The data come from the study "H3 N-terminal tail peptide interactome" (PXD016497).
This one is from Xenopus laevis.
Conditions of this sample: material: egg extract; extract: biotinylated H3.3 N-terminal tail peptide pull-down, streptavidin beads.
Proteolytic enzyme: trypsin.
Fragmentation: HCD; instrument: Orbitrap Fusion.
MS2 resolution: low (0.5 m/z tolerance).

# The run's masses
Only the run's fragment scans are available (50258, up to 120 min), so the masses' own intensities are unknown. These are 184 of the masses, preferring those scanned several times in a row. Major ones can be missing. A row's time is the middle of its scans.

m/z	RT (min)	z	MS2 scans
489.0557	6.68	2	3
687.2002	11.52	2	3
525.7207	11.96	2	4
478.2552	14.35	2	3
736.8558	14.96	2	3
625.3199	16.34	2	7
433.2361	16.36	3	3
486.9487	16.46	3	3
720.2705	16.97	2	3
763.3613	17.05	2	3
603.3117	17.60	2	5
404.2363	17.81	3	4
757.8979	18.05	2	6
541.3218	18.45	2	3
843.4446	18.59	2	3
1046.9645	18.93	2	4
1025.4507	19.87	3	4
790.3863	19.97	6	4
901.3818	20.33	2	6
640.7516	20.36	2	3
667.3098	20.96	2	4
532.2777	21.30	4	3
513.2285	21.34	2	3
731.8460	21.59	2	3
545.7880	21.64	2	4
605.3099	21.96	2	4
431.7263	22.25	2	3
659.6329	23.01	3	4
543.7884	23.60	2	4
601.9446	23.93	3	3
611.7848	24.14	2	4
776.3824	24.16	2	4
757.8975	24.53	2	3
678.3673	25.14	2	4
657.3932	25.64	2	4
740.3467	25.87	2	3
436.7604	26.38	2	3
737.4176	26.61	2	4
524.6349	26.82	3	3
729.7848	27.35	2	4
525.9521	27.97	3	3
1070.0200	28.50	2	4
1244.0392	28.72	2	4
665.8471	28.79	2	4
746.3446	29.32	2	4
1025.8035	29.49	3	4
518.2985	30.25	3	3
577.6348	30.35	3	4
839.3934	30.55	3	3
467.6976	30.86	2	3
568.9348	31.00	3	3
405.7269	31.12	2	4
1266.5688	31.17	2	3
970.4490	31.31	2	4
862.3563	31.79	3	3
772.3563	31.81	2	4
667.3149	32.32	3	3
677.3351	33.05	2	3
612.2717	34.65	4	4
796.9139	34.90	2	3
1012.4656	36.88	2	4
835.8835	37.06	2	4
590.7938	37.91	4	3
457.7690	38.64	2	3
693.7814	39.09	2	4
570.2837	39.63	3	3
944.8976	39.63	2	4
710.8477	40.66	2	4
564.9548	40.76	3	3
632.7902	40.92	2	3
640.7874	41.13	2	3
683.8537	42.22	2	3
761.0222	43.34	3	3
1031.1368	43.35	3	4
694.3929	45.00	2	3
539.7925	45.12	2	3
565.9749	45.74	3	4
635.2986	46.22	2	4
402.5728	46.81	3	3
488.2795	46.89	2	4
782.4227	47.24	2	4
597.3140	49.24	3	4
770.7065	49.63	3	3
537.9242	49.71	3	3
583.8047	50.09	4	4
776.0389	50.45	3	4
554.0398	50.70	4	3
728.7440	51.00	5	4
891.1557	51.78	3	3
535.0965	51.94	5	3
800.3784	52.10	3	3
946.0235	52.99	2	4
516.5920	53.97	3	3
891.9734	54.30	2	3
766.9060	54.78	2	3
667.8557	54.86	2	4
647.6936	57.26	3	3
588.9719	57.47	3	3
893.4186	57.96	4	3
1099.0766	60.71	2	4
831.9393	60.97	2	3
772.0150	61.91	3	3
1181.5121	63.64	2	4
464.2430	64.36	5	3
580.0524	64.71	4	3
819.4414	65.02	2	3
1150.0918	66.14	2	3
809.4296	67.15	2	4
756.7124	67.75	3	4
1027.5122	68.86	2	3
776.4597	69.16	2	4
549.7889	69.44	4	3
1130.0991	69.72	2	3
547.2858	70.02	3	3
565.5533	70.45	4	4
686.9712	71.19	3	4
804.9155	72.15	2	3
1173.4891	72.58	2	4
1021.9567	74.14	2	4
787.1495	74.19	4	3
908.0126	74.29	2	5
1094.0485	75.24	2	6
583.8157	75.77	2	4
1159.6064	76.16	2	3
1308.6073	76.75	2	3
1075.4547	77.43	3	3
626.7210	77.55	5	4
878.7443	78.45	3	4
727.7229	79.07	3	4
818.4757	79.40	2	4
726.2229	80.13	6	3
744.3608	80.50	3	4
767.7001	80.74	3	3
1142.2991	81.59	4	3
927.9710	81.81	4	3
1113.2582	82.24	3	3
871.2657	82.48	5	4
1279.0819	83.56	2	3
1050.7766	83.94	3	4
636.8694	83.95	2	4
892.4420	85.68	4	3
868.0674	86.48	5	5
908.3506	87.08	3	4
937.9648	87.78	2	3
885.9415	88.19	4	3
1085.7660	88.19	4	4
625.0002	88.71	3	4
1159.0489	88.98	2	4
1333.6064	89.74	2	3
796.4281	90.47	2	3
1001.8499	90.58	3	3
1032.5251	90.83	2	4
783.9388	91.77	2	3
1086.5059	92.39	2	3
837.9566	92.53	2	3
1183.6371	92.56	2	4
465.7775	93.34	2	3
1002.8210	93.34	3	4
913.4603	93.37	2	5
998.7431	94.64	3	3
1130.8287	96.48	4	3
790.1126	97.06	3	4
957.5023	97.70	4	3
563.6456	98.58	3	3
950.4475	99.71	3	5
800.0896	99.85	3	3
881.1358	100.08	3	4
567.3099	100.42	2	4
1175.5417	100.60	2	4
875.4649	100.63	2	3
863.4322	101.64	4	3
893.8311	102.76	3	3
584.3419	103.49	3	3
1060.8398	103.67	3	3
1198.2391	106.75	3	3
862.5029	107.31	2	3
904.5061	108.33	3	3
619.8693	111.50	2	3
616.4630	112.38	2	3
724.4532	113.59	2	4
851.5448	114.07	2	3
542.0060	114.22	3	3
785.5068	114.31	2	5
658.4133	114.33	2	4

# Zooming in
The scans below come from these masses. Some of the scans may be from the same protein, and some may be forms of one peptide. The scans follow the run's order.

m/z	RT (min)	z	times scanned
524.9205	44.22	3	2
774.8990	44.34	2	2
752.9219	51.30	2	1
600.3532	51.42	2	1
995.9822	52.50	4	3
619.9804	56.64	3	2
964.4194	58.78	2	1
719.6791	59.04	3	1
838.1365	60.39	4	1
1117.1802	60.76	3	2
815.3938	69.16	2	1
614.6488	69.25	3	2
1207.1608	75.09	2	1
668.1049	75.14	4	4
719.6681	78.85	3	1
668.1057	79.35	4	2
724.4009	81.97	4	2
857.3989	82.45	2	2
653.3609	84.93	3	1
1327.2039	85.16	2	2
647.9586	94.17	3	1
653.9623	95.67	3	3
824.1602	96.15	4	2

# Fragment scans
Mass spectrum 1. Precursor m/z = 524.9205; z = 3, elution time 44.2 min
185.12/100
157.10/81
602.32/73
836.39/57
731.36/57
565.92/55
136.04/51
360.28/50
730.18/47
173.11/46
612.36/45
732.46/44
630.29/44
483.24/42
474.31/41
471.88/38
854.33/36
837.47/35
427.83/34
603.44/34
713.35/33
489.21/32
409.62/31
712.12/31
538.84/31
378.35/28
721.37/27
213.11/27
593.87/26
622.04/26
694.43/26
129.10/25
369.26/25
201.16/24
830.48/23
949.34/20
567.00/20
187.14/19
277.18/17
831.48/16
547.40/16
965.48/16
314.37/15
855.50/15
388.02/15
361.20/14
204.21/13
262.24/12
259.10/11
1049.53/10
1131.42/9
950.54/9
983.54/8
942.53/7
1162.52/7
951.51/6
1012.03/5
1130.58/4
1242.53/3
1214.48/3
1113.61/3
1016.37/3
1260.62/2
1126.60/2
Fragment assignments:
y2 204.21
y4 489.21
y5 602.32
y6^2 378.35
y7 854.33
y7^2 427.83
y8 983.54
y9 1130.58
y9^2 565.92
y10^2 630.29
y12^2 730.18
b2 185.12
b7^2 409.62
y1-H2O 129.10
y2-NH3 187.14
y6-H2O^2 369.26
y9-NH3 1113.61
y10-NH3 1242.53
y12-H2O^2 721.37
a2 157.10
y3 or b6^2 360.28
y5 iso1 603.44
y7 iso1 855.50
Best hit: IAEEFEVELERGK and an aluminium ion in place of three protons (+23.958 Da), position not fixed by the fragments [0.90]
Protein: Pyruvate carboxylase (LOC108715122, A0A1L8GCZ4)

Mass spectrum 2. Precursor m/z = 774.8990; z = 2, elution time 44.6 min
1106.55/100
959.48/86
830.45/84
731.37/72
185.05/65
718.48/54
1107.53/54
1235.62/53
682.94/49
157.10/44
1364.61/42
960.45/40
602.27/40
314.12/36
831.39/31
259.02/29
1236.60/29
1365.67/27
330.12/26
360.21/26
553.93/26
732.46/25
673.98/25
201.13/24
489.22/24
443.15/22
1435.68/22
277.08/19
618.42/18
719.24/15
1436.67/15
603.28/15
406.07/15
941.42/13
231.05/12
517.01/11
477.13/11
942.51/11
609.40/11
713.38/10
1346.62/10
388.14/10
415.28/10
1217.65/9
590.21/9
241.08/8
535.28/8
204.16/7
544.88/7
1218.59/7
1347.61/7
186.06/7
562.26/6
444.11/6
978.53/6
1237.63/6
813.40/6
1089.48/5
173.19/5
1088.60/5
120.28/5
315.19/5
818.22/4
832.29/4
Compared with scan 1, this peptide measures about 23.96 Da lighter. The peaks in common include that scan's b2, y2, y4 and y5. Moved by the same mass, divided by the ion's charge: scan 1's y7 to 830.45, y8 to 959.48, y9 to 1106.55, y9^2 to 553.93, y10^2 to 618.42.
Fragment assignments:
y2 204.16
y3 360.21
y4 489.22
y5 602.27
y6 731.37
y7 830.45
y8 959.48
y9 1106.55
y9^2 553.93
y10 1235.62
y10^2 618.42
y11 1364.61
y11^2 682.94
y12 1435.68
y12^2 718.48
b2 185.05
b3 314.12
b4 443.15
b5 590.21
b7 818.22
y6-H2O 713.38
y7-NH3 813.40
y8-H2O 941.42
y9-H2O 1088.60
y9-NH3 1089.48
y9-H2O^2 544.88
y10-H2O 1217.65
y10-H2O^2 609.40
y11-H2O 1346.62
a2 157.10
a4 415.28
a5 562.26
b4 iso1 444.11
y5 iso1 603.28
y6 iso1 732.46
y7 iso1 831.39
y8 iso1 960.45
y9 iso1 1107.53
y10 iso1 1236.60
y11 iso1 1365.67
y12 iso1 1436.67
Best hit: IAEEFEVELERGK [0.99]
Protein: Pyruvate carboxylase (LOC108715122, A0A1L8GCZ4)

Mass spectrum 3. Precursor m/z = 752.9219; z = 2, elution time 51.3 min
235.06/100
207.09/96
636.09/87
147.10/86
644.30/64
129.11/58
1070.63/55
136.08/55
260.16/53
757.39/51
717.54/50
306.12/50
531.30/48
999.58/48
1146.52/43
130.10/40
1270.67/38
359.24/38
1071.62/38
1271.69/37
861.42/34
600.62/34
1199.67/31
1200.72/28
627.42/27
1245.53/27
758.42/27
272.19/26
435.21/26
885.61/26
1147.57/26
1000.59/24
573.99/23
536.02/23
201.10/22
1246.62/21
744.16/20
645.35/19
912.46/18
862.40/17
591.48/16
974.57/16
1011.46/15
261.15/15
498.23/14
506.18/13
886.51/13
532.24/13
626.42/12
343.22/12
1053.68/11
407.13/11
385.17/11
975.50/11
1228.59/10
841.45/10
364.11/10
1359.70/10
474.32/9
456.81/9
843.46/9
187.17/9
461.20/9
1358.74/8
Fragment assignments:
y1 147.10
y2 260.16
y3 359.24
y4 474.32
y5 531.30
y6 644.30
y7 757.39
y8 885.61
y9 999.58
y10 1070.63
y10^2 536.02
y11 1199.67
y11^2 600.62
y12 1270.67
y12^2 636.09
y13^2 717.54
b2 235.06
b3 306.12
b4 435.21
b5 506.18
b8 861.42
b9 974.57
b11 1146.52
b11^2 573.99
b12 1245.53
b13 1358.74
y1-H2O 129.11
y6-H2O 626.42
y10-NH3 1053.68
y11-H2O^2 591.48
b8-H2O 843.46
b12-NH3 1228.59
a2 207.09
a4 407.13
parent-H2O^2 744.16
immonium Y 136.08
y5 iso1 532.24
y6 iso1 645.35
y7 iso1 758.42
b8 iso1 862.40
y8 iso1 886.51
b9 iso1 975.50
y9 iso1 1000.59
y10 iso1 1071.62
b11 iso1 1147.57
y11 iso1 1200.72
b12 iso1 1246.62
y12 iso1 1271.69
Best hit: AYAEANKILGDVIK [0.99]
Protein: Pyruvate carboxylase (LOC108715122, A0A1L8GCZ4)

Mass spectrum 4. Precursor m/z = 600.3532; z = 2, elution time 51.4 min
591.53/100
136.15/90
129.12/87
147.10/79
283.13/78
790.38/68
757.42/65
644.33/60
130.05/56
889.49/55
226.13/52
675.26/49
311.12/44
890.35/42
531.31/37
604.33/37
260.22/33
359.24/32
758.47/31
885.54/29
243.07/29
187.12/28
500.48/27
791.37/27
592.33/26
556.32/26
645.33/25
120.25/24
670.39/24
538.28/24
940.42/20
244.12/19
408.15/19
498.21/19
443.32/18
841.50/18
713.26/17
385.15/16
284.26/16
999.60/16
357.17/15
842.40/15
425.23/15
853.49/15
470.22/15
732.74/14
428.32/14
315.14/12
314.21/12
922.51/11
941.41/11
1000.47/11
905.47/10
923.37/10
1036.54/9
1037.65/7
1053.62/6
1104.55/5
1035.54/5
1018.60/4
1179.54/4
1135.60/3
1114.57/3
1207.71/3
Against scan 3, this peptide measures about 305.14 Da lighter. The peaks in common include scan 3's y1, y2, y3, y5, y6, y7, y8 and y9. Moved by the same mass: scan 3's b8 to 556.32 (b5 here), b11 to 841.50 (b8 here), b12 to 940.42 (b9 here).
Fragment assignments:
y1 147.10
y2 260.22
y3 359.24
y5 531.31
y6 644.33
y7 757.42
y8 885.54
y9 999.60
y9^2 500.48
b3 315.14
b5 556.32
b8 841.50
b9 940.42
y1-H2O 129.12
y2-NH3 243.07
b4-H2O 425.23
b5-H2O 538.28
b9-H2O 922.51
b10-H2O 1035.54
b10-NH3 1036.54
b4 or y8^2 443.32
parent-H2O^2 591.53
y6 iso1 645.33
y7 iso1 758.47
b9 iso1 941.41
y9 iso1 1000.47
b10-NH3 iso1 1037.65
Best hit: EANKILGDVIK [0.99]
Protein: Pyruvate carboxylase (LOC108715122, A0A1L8GCZ4)

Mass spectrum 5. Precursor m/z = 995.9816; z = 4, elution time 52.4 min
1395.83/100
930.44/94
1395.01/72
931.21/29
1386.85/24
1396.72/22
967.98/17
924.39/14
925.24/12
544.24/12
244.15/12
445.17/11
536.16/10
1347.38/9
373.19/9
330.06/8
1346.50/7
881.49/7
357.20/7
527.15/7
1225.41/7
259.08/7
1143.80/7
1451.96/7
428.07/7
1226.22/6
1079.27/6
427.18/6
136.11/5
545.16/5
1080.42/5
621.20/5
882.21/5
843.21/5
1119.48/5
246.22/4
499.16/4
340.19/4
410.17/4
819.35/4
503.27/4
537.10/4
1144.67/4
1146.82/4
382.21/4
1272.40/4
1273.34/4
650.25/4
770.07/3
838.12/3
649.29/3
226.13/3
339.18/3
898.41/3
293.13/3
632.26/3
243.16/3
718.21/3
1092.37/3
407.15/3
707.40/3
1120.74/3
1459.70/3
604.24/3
Fragment assignments:
y2 246.22
y4 503.27
y5 650.25
y20^2 1143.80
y25^2 1395.01
y25^3 930.44
y26^3 967.98
b3 259.08
b4 330.06
b5 445.17
b6 544.24
b7 707.40
b10 1079.27
b13 1346.50
b27^2 1459.70
y3-H2O 357.20
y5-H2O 632.26
b5-H2O 427.18
b5-NH3 428.07
b6-NH3 527.15
b8-NH3 819.35
y25-H2O^3 or y25-NH3^3 924.39
immonium Y 136.11
b6 iso1 545.16
Best hit: SGNADVYENEIPGGQYTNLHFQAHSMGLGNKFKEVK picked at isotope +1 [0.80]; or another sequence or form [0.20]
Protein: Pyruvate carboxylase (LOC108715122, A0A1L8GCZ4), if the peptide is right

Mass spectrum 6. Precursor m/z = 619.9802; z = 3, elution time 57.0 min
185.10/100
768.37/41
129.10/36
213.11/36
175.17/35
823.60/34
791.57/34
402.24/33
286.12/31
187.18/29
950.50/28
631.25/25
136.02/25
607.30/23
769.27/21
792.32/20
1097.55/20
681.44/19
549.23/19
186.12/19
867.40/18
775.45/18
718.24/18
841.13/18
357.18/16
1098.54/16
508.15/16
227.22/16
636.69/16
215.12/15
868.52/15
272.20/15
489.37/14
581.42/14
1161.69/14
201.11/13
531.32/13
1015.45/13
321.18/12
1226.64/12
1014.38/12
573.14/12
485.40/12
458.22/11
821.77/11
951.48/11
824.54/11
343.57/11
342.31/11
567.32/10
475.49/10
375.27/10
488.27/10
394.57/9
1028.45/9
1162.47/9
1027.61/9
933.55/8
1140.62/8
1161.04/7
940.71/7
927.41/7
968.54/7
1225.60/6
Fragment assignments:
y1 175.17
y3 402.24
y5 631.25
y6 768.37
y7 867.40
y8 1014.38
y8^2 508.15
y9^2 581.42
y14^2 823.60
b2 213.11
a2 185.10
a4 357.18
y6 iso1 769.27
Best hit: IVGDLAQFM[Oxidation]VHNDLNR [0.99]
Protein: Pyruvate carboxylase (LOC108715122, A0A1L8GCZ4)

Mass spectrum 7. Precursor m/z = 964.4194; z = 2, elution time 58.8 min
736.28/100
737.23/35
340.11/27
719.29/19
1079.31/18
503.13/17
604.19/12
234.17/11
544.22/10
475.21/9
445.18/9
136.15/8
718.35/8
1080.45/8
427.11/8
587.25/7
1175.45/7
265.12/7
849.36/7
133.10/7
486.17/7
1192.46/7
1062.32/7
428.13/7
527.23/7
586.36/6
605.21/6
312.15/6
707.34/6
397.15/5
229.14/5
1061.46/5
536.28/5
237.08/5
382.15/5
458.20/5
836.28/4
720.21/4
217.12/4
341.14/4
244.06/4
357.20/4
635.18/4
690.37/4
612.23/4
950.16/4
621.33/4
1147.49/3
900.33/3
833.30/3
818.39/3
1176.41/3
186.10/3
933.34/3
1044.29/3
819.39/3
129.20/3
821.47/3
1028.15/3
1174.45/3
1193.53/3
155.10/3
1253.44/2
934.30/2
Fragment assignments:
y1 133.10
y2 234.17
y3 397.15
y7 736.28
y8 849.36
b5 445.18
b6 544.22
b7 707.34
b8 836.28
b10 1079.31
b11 1192.46
y2-NH3 217.12
y6-H2O 621.33
y7-H2O 718.35
y7-NH3 719.29
b4-H2O 312.15
b5-H2O 427.11
b6-NH3 527.23
b7-NH3 690.37
b8-H2O 818.39
b9-NH3 933.34
b10-H2O 1061.46
b10-NH3 1062.32
b11-H2O 1174.45
b11-NH3 1175.45
immonium Y 136.15
y7-NH3 iso1 720.21
y7 iso1 737.23
b9-NH3 iso1 934.30
b10 iso1 1080.45
b11-NH3 iso1 1176.41
b11 iso1 1193.53
Best hit: SGNADVYENEIPGGQYTN [0.99]
Protein: Pyruvate carboxylase (LOC108715122, A0A1L8GCZ4)

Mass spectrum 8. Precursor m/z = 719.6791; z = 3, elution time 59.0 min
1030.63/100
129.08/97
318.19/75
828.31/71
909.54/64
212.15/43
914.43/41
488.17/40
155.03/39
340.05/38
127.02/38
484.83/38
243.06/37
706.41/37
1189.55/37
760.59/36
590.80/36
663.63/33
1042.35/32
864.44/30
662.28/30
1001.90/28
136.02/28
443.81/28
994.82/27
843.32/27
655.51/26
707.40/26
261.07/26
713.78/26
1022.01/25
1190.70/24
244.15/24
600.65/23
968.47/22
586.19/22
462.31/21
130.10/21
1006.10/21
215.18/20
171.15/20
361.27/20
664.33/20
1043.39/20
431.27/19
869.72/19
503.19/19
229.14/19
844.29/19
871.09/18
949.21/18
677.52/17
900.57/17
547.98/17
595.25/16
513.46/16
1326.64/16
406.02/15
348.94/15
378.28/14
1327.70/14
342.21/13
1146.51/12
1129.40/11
Fragment assignments:
y2 261.07
y3 318.19
y4 431.27
y5 488.17
y7 706.41
y8 843.32
y9 914.43
y10 1042.35
y11 1189.55
y11^2 595.25
y12 1326.64
y12^2 663.63
y15^2 828.31
y16^2 909.54
y18^2 1001.90
y19^2 1030.63
b2 155.03
b3 212.15
b4 340.05
b5 503.19
b9 968.47
b18^2 949.21
b19^2 1006.10
y1-H2O 129.08
y2-H2O 243.06
y16-H2O^2 900.57
a2 127.02
b9^2 or b13^3 484.83
b6-H2O or y11-H2O^2 586.19
parent-H2O^3 713.78
immonium Y 136.02
y8 iso1 844.29
y10 iso1 1043.39
y11 iso1 1190.70
y12 iso1 1327.70
Best hit: PGGQYTNLHFQAHSMGLGNK [0.99]
Protein: Pyruvate carboxylase (LOC108715122, A0A1L8GCZ4)

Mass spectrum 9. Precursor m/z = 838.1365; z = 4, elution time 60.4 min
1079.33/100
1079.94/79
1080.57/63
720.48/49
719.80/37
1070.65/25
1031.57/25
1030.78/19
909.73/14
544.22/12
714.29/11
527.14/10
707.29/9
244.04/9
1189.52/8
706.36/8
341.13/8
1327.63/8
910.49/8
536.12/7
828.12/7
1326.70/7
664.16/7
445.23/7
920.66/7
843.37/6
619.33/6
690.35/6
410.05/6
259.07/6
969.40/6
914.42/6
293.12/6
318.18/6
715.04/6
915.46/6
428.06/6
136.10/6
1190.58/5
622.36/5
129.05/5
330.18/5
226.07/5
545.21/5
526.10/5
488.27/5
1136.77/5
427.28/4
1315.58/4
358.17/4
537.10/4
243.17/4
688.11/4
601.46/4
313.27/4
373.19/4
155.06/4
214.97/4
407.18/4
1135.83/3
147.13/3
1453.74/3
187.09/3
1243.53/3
Relative to scan 8, this peptide measures about 1192.50 Da heavier. Shared peaks include that scan's y5, y7, y8, y9, y11, y12, y15^2 and y16^2.
Fragment assignments:
y1 147.13
y3 318.18
y5 488.27
y6 619.33
y7 706.36
y8 843.37
y9 914.42
y11 1189.52
y12 1326.70
y13^2 720.48
y15^2 828.12
y16^2 909.73
y20^2 1079.33
y20^3 719.80
y21^2 1135.83
y28^3 1031.57
b3 259.07
b4 330.18
b5 445.23
b6 544.22
b7 707.29
y1-H2O 129.05
y2-H2O 243.17
y2-NH3 244.04
b5-NH3 428.06
b6-NH3 527.14
b7-NH3 690.35
y19^2 or b29^3 1030.78
immonium Y 136.10
b6 iso1 545.21
y11 iso1 1190.58
Best hit: SGNADVYEN[Deamidated]EIPGGQYTNLHFQAHSMGLGNK [0.55]; or SGNADVYENEIPGGQYTN[Deamidated]LHFQAHSMGLGNK [0.15]; or SGNADVYENEIPGGQYTNLHFQ[Deamidated]AHSMGLGNK [0.10]; or SGNADVYENEIPGGQ[Deamidated]YTNLHFQAHSMGLGNK [0.10]
The fragments leave the site open.
Protein: Pyruvate carboxylase (LOC108715122, A0A1L8GCZ4)

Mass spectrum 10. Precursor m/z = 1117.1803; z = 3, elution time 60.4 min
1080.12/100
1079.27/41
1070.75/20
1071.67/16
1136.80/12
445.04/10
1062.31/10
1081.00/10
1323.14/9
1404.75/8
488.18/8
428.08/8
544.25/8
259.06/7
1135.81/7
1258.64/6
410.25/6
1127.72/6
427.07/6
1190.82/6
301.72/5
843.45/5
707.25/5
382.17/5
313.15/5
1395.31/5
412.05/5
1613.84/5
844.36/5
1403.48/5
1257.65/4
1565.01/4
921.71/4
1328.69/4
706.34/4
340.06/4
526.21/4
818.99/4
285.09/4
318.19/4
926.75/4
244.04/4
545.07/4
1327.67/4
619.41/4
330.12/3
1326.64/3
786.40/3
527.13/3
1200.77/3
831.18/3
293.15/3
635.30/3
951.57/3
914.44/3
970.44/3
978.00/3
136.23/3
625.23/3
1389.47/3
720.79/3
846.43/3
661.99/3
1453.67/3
Compared with scan 8, the neutral mass is about 1192.50 Da heavier. Shared peaks include scan 8's y3, y5, y7, y8, y9 and y12. Shifted by that mass: scan 8's b3 to 1404.75 (b14 here).
Fragment assignments:
y3 318.19
y5 488.18
y6 619.41
y7 706.34
y8 843.45
y9 914.44
y12 1326.64
y20^2 1079.27
y21^2 1135.81
y23^2 1257.65
b3 259.06
b4 330.12
b5 445.04
b6 544.25
b7 707.25
b10 1080.12
b14 1404.75
y2-NH3 244.04
b4-NH3 313.15
b5-H2O 427.07
b5-NH3 428.08
b6-H2O 526.21
b10-H2O 1062.31
immonium Y 136.23
b6 iso1 545.07
Best hit: SGNADVYEN[Deamidated]EIPGGQYTNLHFQAHSMGLGNK [0.90]
Protein: Pyruvate carboxylase (LOC108715122, A0A1L8GCZ4)

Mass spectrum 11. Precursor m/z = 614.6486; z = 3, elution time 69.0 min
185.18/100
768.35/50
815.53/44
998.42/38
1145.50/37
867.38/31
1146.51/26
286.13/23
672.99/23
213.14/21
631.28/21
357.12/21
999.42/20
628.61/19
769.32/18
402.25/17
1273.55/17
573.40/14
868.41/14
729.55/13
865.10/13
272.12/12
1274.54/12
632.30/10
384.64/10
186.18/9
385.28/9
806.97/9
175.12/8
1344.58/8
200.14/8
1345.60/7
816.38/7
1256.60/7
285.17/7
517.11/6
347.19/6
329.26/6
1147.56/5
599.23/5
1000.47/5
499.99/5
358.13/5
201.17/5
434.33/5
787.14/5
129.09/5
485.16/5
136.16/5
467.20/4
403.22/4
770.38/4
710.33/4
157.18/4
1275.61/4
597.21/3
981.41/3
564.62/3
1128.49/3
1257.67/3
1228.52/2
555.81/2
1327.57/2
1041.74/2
Against scan 6, this peptide measures about 15.99 Da lighter. The peaks in common include scan 6's b2, y1, y3, y5, y6 and y7. Moved by the same mass, divided by the ion's charge: that scan's y8 to 998.42, y8^2 to 499.99, y9^2 to 573.40, y14^2 to 815.53.
Fragment assignments:
y1 175.12
y3 402.25
y4 517.11
y5 631.28
y6 768.35
y6^2 384.64
y7 867.38
y7^2 434.33
y8 998.42
y8^2 499.99
y9 1145.50
y9^2 573.40
y10 1273.55
y11 1344.58
y11^2 672.99
y12^2 729.55
y13^2 787.14
y14^2 815.53
y15^2 865.10
b2 213.14
y2-NH3 272.12
y8-NH3 981.41
y9-NH3 1128.49
y10-NH3 1256.60
y11-NH3 1327.57
a2 185.18
a4 357.12
y3 iso1 403.22
y5 iso1 632.30
y6 iso1 769.32
y7 iso1 868.41
y8 iso1 999.42
y9 iso1 1146.51
y10-NH3 iso1 1257.67
y10 iso1 1274.54
y11 iso1 1345.60
Best hit: IVGDLAQFMVHNDLNR [0.99]
Protein: Pyruvate carboxylase (LOC108715122, A0A1L8GCZ4)

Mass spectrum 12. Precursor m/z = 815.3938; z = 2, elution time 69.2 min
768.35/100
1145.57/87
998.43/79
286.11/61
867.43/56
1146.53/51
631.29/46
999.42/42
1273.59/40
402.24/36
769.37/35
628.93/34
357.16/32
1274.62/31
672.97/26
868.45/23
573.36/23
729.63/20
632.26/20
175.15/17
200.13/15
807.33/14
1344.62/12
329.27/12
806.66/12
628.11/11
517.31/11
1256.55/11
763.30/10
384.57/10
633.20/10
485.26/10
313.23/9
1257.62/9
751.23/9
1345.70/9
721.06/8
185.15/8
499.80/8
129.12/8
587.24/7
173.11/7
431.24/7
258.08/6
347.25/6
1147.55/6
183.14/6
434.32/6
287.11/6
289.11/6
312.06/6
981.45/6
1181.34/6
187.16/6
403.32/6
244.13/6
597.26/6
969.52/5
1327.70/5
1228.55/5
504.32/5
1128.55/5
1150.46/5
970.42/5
Compared with scan 11, the neutral mass is about 212.15 Da lighter. The peaks in common include that scan's y8, y8^2, y9, y9^2, y10, y11, y11^2 and y12^2.
Fragment assignments:
y1 175.15
y2 289.11
y3 402.24
y4 517.31
y5 631.29
y6 768.35
y7 867.43
y7^2 434.32
y8 998.43
y8^2 499.80
y9 1145.57
y9^2 573.36
y10 1273.59
y11 1344.62
y11^2 672.97
y12^2 729.63
b2 173.11
b3 286.11
b4 357.16
b5 485.26
b6 632.26
b7 763.30
b11 1228.55
y6-NH3 751.23
y9-NH3 1128.55
y10-NH3 1256.55
y11-NH3 1327.70
a3 258.08
a4 329.27
parent-H2O^2 806.66
parent-NH3^2 807.33
y3 iso1 403.32
b6 iso1 633.20
y6 iso1 769.37
y7 iso1 868.45
y9 iso1 1146.53
y10-NH3 iso1 1257.62
y10 iso1 1274.62
y11 iso1 1345.70
Best hit: GDLAQFMVHNDLNR [0.99]
Protein: Pyruvate carboxylase (LOC108715122, A0A1L8GCZ4)

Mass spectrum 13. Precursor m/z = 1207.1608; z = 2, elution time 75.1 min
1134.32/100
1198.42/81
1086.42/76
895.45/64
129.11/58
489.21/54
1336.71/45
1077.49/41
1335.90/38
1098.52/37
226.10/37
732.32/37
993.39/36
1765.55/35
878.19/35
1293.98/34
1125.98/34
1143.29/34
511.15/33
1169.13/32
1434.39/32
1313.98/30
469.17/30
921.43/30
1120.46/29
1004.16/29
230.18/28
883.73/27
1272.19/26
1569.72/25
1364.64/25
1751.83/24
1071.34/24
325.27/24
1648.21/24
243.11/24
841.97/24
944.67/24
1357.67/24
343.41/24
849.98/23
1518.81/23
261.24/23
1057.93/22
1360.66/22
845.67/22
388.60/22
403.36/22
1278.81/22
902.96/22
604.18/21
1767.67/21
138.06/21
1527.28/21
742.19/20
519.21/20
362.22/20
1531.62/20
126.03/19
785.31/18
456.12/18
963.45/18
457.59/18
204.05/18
Fragment assignments:
y4 489.21
y13 1518.81
y16^2 902.96
y19^2 1057.93
y20^2 1086.42
b2 243.11
b4 456.12
b9 895.45
b15 1569.72
b15^2 785.31
b16^2 841.97
b21^2 1134.32
y1-H2O 129.11
parent-H2O^2 1198.42
Best hit: IEGRPGATLPPMDFSILETKLK [0.99]
Protein: Pyruvate carboxylase (LOC108715122, A0A1L8GCZ4)

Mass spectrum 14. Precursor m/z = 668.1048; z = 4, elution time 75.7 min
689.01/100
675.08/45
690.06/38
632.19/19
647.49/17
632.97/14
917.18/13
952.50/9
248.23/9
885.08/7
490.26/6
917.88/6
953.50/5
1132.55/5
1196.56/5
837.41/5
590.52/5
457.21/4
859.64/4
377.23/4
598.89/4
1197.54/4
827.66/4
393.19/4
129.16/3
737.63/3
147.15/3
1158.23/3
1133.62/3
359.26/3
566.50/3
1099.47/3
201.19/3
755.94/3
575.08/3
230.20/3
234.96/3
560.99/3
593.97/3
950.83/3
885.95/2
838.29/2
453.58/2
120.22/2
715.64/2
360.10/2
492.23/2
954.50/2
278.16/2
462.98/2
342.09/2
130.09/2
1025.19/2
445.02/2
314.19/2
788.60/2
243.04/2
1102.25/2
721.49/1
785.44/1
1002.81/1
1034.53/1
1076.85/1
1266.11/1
Fragment assignments:
y1 147.15
y2 248.23
y3 377.23
y4 490.26
y7 837.41
y8 952.50
y9 1099.47
y10 1196.56
y10^2 598.89
y11^2 647.49
b9 1034.53
b12^2 632.19
b13^2 689.01
b14^2 737.63
b16^2 859.64
b17^2 917.18
y1-H2O 129.16
y2-H2O 230.20
y3-H2O 359.26
a2 201.19
y7 iso1 838.29
y8 iso1 953.50
y10 iso1 1197.54
Best hit: DLPRIEGRPGATLPPM[Oxidation]DFSILETK [0.99]
Protein: Pyruvate carboxylase (LOC108715122, A0A1L8GCZ4)

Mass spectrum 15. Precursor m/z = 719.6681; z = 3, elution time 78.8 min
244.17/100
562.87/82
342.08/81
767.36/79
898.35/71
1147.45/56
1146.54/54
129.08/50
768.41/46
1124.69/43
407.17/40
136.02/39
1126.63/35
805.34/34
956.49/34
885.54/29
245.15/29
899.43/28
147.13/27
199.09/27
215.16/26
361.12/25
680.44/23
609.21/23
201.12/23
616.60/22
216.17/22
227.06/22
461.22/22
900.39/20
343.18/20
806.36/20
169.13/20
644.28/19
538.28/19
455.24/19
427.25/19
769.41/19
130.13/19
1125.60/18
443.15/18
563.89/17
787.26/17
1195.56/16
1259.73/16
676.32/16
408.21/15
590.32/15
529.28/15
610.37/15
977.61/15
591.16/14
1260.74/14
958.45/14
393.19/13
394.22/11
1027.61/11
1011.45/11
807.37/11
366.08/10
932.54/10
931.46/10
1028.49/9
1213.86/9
Fragment assignments:
y1 147.13
y2 244.17
y3 407.17
y4 538.28
y5 609.21
y6 680.44
y7 767.36
y8 898.35
y9 1011.45
y10 1126.63
b7 805.34
b10 1146.54
b11 1259.73
y1-H2O 129.08
y2-NH3 227.06
b2-NH3 199.09
b3-H2O 361.12
b7-H2O 787.26
immonium Y 136.02
y3 iso1 408.21
y7 iso1 768.41
b7 iso1 806.36
y8 iso1 899.43
b11 iso1 1260.74
Best hit: SKYD[Dehydrated]DITPEDIMSAAMYPK [0.40]; or SKYDD[Dehydrated]ITPEDIMSAAMYPK [0.40]; or another sequence or form [0.20]
The fragments leave the site open.
Protein: Pyruvate carboxylase (LOC108715122, A0A1L8GCZ4), if the peptide is right

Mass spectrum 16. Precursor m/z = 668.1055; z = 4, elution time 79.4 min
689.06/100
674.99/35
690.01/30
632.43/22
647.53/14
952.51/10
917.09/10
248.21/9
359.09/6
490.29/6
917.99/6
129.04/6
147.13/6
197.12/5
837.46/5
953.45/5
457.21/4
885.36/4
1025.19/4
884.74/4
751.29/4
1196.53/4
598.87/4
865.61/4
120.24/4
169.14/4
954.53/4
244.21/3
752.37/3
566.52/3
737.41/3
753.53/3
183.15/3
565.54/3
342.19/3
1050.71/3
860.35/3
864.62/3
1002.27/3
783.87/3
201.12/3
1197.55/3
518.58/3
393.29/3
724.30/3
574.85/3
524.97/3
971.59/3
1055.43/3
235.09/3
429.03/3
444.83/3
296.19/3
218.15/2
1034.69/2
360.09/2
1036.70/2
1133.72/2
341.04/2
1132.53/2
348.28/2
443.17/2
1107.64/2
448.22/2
Same precursor as scan 14, but 4 min later. The peaks in common include scan 14's b17^2, y1, y2, y4, y7, y8, y10 and y11^2.
Fragment assignments:
y1 147.13
y2 248.21
y4 490.29
y7 837.46
y8 952.51
y10 1196.53
y11^2 647.53
b12^2 632.43
b13^2 689.06
b14^2 737.41
b17^2 917.09
a2 201.12
y8 iso1 953.45
y10 iso1 1197.55
Best hit: DLPRIEGRPGATLPPM[Oxidation]DFSILETK [0.90]
Protein: Pyruvate carboxylase (LOC108715122, A0A1L8GCZ4)

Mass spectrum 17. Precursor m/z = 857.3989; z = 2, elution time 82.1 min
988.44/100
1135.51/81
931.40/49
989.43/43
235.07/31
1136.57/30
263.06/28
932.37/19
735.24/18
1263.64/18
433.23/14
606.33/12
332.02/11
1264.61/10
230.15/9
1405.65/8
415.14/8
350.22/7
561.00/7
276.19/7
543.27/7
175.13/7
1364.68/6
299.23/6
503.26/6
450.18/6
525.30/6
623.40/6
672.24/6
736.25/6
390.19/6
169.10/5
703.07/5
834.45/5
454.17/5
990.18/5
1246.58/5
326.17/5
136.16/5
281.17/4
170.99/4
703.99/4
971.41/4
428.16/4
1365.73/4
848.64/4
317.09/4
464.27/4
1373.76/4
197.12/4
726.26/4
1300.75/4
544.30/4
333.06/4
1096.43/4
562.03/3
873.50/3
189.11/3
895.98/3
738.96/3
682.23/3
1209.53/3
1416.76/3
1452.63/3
Fragment assignments:
y1 175.13
y2 276.19
y3 390.19
y4 503.26
y5 606.33
y6 735.24
y7 834.45
y8 931.40
y9 988.44
y10 1135.51
y11 1263.64
y12 1364.68
b2 263.06
b3 350.22
b6 726.26
y9-NH3 971.41
y11-NH3 1246.58
b3-H2O 332.02
b4-H2O 433.23
a2 235.07
y6 iso1 736.25
y8 iso1 932.37
y9 iso1 989.43
y10 iso1 1136.57
y11 iso1 1264.61
y12 iso1 1365.73
Best hit: DFSTQFGPVECLNTR [0.99]
Protein: Pyruvate carboxylase (LOC108715122, A0A1L8GCZ4)

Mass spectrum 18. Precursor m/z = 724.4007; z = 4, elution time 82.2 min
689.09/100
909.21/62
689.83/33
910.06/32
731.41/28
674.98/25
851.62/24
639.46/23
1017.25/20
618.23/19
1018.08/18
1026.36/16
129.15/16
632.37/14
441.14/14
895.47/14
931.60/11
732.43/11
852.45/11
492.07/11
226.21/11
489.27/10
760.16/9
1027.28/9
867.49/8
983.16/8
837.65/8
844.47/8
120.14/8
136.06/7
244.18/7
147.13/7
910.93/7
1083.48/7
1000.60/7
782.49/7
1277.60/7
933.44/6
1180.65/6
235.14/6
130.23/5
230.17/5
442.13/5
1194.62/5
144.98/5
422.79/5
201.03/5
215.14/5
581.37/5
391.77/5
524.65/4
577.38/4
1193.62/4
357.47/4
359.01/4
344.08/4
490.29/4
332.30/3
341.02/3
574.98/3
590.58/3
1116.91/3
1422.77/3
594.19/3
Against scan 16, this peptide measures about 225.18 Da heavier. The peaks in common include scan 16's b12^2, b13^2 and y1. Moved by the same mass, divided by the ion's charge: scan 16's y11^2 to 760.16 (y13^2 here).
Fragment assignments:
y1 147.13
y4 489.27
y5 618.23
y6 731.41
y7 844.47
y7^2 422.79
y8 931.60
y10 1193.62
y13^2 760.16
b12^2 632.37
b13^2 689.09
b14^3 492.07
b16^2 851.62
b17^2 909.21
b19^2 1026.36
y1-H2O 129.15
b5-H2O 577.38
b22-H2O^2 1194.62
a2 201.03
immonium F 120.14
y4 iso1 490.29
y6 iso1 732.43
Best hit: DLPRIEGRPGATLPPMDFSILETKLK [0.99]
Protein: Pyruvate carboxylase (LOC108715122, A0A1L8GCZ4)

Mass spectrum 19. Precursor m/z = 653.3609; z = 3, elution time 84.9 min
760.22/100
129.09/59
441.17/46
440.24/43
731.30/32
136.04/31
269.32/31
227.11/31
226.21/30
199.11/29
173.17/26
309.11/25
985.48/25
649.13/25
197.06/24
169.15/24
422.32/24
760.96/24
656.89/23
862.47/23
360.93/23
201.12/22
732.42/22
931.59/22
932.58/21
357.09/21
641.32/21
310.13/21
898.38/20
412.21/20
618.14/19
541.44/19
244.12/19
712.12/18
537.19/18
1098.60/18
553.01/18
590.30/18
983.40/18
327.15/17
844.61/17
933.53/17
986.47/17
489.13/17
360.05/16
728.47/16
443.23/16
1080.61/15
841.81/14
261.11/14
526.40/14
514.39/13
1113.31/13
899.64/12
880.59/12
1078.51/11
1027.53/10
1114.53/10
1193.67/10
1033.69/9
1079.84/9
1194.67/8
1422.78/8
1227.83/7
Against scan 18, the neutral mass is about 936.51 Da lighter. Shared peaks include scan 18's y4, y5, y6, y7, y8, y10 and y13^2. Shifted by that mass, divided by the ion's charge: that scan's b17^2 to 441.17 (b9^2 here).
Fragment assignments:
y4 489.13
y5 618.14
y6 731.30
y7 844.61
y8 931.59
y9 1078.51
y10 1193.67
y13^2 760.22
b3 226.21
b4 327.15
b5 440.24
b6 537.19
b6^2 269.32
b9 880.59
b9^2 441.17
b10 1027.53
b10^2 514.39
b12 1227.83
y1-H2O 129.09
b4-H2O 309.11
b5-H2O 422.32
a5 412.21
y10 iso1 1194.67
Best hit: PGATLPPMDFSILETKLK [0.99]
Protein: Pyruvate carboxylase (LOC108715122, A0A1L8GCZ4)

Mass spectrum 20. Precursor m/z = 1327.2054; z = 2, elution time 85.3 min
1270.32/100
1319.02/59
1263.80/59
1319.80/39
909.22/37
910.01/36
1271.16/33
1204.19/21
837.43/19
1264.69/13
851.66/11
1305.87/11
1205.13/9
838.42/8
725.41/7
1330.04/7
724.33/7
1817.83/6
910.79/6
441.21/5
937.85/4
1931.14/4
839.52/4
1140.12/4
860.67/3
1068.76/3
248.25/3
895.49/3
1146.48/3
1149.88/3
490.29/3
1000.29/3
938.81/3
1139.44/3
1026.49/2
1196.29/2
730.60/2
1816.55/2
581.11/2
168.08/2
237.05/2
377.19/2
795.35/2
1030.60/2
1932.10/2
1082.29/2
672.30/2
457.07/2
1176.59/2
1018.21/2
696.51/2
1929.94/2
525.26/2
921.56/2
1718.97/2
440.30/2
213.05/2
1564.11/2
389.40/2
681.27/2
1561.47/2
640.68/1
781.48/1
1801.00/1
Compared with scan 14, this peptide measures about 15.99 Da lighter. Recurring here: that scan's y2, y3, y4 and y7. Moved by the same mass, divided by the ion's charge: scan 14's b16^2 to 851.66, b17^2 to 909.22.
Fragment assignments:
y2 248.25
y3 377.19
y4 490.29
y7 837.43
b6 724.33
b7 781.48
b12 1263.80
b16^2 851.66
b17^2 909.22
y7 iso1 838.42
b12 iso1 1264.69
Best hit: DLPRIEGRPGATLPPMDFSILETK [0.90]
Protein: Pyruvate carboxylase (LOC108715122, A0A1L8GCZ4)

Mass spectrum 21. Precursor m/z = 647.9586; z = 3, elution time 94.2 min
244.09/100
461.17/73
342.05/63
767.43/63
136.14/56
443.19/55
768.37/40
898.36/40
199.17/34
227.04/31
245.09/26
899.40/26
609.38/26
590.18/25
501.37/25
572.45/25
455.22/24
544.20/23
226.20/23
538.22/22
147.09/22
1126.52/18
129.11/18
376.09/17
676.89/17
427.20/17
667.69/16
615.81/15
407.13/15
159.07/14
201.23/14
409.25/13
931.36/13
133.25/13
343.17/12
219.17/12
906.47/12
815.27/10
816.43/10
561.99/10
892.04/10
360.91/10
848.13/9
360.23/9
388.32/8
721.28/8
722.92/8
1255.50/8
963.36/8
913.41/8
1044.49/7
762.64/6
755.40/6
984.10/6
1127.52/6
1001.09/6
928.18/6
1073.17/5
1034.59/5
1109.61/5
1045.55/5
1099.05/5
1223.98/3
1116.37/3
Fragment assignments:
y1 147.09
y2 244.09
y3 407.13
y4 538.22
y5 609.38
y7 767.43
y10 1126.52
y11 1255.50
y12^2 676.89
b3 376.09
b5 590.18
b8 931.36
b9 1044.49
y1-H2O 129.11
y2-H2O 226.20
b8-H2O 913.41
a4 461.17
b12^2 or y12-H2O^2 667.69
y8 or b16^2 898.36
immonium Y 136.14
b9 iso1 1045.55
y10 iso1 1127.52
Best hit: YD[Dehydrated]DITPEDIMSAAMYPK [0.40]; or YDD[Dehydrated]ITPEDIMSAAMYPK [0.40]; or another sequence or form [0.20]
The fragments leave the site open.
Protein: Pyruvate carboxylase (LOC108715122, A0A1L8GCZ4)

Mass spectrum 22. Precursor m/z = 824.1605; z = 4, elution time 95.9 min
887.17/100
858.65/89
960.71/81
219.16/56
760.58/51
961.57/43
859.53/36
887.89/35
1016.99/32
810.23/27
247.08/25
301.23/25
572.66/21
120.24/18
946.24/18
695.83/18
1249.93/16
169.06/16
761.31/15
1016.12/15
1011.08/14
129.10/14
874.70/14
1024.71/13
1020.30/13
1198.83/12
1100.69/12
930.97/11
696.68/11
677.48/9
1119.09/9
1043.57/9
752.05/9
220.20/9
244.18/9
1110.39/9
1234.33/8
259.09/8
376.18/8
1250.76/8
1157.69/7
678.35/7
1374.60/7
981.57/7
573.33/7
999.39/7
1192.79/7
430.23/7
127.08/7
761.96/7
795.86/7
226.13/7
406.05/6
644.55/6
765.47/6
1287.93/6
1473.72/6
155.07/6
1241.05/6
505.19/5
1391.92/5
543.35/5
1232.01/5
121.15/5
Fragment assignments:
y2 244.18
y3 301.23
y4 430.23
y5 543.35
y11 1287.93
y11^2 644.55
y12^2 695.83
y13^2 760.58
y14^2 810.23
y15^2 858.65
y15^3 572.66
y16^2 887.17
y17^2 960.71
y18^2 1024.71
y22^2 1249.93
y26^3 1016.99
b2 247.08
b3 376.18
b4 505.19
b9^2 573.33
b11 1374.60
b12^2 761.31
b15^2 887.89
y1-H2O 129.10
y2-H2O 226.13
y9-NH3 1043.57
y10-NH3 1157.69
a2 219.16
immonium F 120.24
Best hit: VFEEYKDFSTQFGPVECLNTRLFLEGPK [0.99]
Protein: Pyruvate carboxylase (LOC108715122, A0A1L8GCZ4)

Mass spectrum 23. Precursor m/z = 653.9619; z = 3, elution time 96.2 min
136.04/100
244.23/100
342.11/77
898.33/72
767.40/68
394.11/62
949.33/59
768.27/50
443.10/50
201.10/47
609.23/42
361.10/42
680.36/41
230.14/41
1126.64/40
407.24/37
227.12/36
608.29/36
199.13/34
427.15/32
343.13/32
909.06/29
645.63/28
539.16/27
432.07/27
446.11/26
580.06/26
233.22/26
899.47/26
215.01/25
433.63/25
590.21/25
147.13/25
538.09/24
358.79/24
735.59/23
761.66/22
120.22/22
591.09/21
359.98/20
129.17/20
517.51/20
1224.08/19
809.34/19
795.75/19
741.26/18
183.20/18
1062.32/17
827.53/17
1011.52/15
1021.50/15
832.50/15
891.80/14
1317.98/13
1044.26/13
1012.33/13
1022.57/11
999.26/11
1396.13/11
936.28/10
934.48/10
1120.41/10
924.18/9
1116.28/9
Fragment assignments:
y1 147.13
y2 244.23
y3 407.24
y5 609.23
y6 680.36
y7 767.40
y9 1011.52
y10 1126.64
b3 394.11
b5 608.29
b8 949.33
y1-H2O 129.17
y2-NH3 227.12
y15-H2O^2 832.50
b5-H2O 590.21
y8 or b16-H2O^2 898.33
immonium Y 136.04
Best hit: YDDITPEDIMSAAMYPK [0.99]
Protein: Pyruvate carboxylase (LOC108715122, A0A1L8GCZ4)

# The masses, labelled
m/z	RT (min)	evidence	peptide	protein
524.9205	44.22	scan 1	IAEEFEVELERGK + an aluminium ion in place of three protons (+23.958 Da) (site open)	Pyruvate carboxylase (A0A1L8GCZ4)
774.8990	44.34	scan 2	IAEEFEVELERGK	Pyruvate carboxylase (A0A1L8GCZ4)
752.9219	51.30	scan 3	AYAEANKILGDVIK	Pyruvate carboxylase (A0A1L8GCZ4)
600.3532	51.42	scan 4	EANKILGDVIK	Pyruvate carboxylase (A0A1L8GCZ4)
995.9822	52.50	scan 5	SGNADVYENEIPGGQYTNLHFQAHSMGLGNKFKEVK picked at isotope +1 (uncertain)	Pyruvate carboxylase (A0A1L8GCZ4), if the peptide is right
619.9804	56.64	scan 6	IVGDLAQFM[Oxidation]VHNDLNR	Pyruvate carboxylase (A0A1L8GCZ4)
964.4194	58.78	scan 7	SGNADVYENEIPGGQYTN	Pyruvate carboxylase (A0A1L8GCZ4)
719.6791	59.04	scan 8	PGGQYTNLHFQAHSMGLGNK	Pyruvate carboxylase (A0A1L8GCZ4)
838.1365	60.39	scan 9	SGNADVYEN[Deamidated]EIPGGQYTNLHFQAHSMGLGNK (site uncertain)	Pyruvate carboxylase (A0A1L8GCZ4)
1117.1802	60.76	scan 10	SGNADVYEN[Deamidated]EIPGGQYTNLHFQAHSMGLGNK	Pyruvate carboxylase (A0A1L8GCZ4)
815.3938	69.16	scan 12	GDLAQFMVHNDLNR	Pyruvate carboxylase (A0A1L8GCZ4)
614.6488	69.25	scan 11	IVGDLAQFMVHNDLNR	Pyruvate carboxylase (A0A1L8GCZ4)
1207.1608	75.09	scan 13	IEGRPGATLPPMDFSILETKLK	Pyruvate carboxylase (A0A1L8GCZ4)
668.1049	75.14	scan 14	DLPRIEGRPGATLPPM[Oxidation]DFSILETK	Pyruvate carboxylase (A0A1L8GCZ4)
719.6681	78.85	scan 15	SKYD[Dehydrated]DITPEDIMSAAMYPK (only a guess)	Pyruvate carboxylase (A0A1L8GCZ4), if the peptide is right
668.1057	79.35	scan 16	DLPRIEGRPGATLPPM[Oxidation]DFSILETK	Pyruvate carboxylase (A0A1L8GCZ4)
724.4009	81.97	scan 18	DLPRIEGRPGATLPPMDFSILETKLK	Pyruvate carboxylase (A0A1L8GCZ4)
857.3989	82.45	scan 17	DFSTQFGPVECLNTR	Pyruvate carboxylase (A0A1L8GCZ4)
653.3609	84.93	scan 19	PGATLPPMDFSILETKLK	Pyruvate carboxylase (A0A1L8GCZ4)
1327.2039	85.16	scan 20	DLPRIEGRPGATLPPMDFSILETK	Pyruvate carboxylase (A0A1L8GCZ4)
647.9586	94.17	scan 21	YD[Dehydrated]DITPEDIMSAAMYPK (site uncertain)	Pyruvate carboxylase (A0A1L8GCZ4)
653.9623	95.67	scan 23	YDDITPEDIMSAAMYPK	Pyruvate carboxylase (A0A1L8GCZ4)
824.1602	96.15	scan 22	VFEEYKDFSTQFGPVECLNTRLFLEGPK	Pyruvate carboxylase (A0A1L8GCZ4)

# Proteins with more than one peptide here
- Scans 1, 2, 3, 4, 6, 7, 8, 9, 10, 11, 12, 13, 14, 16, 17, 18, 19, 20, 21, 22 and 23: 15 peptides of Pyruvate carboxylase (LOC108715122, A0A1L8GCZ4). These scans cover residues 856-886, 893-906, 913-928, 970-995 and 998-1055 of its 1177 residues. Scans 5 and 15 may belong here too.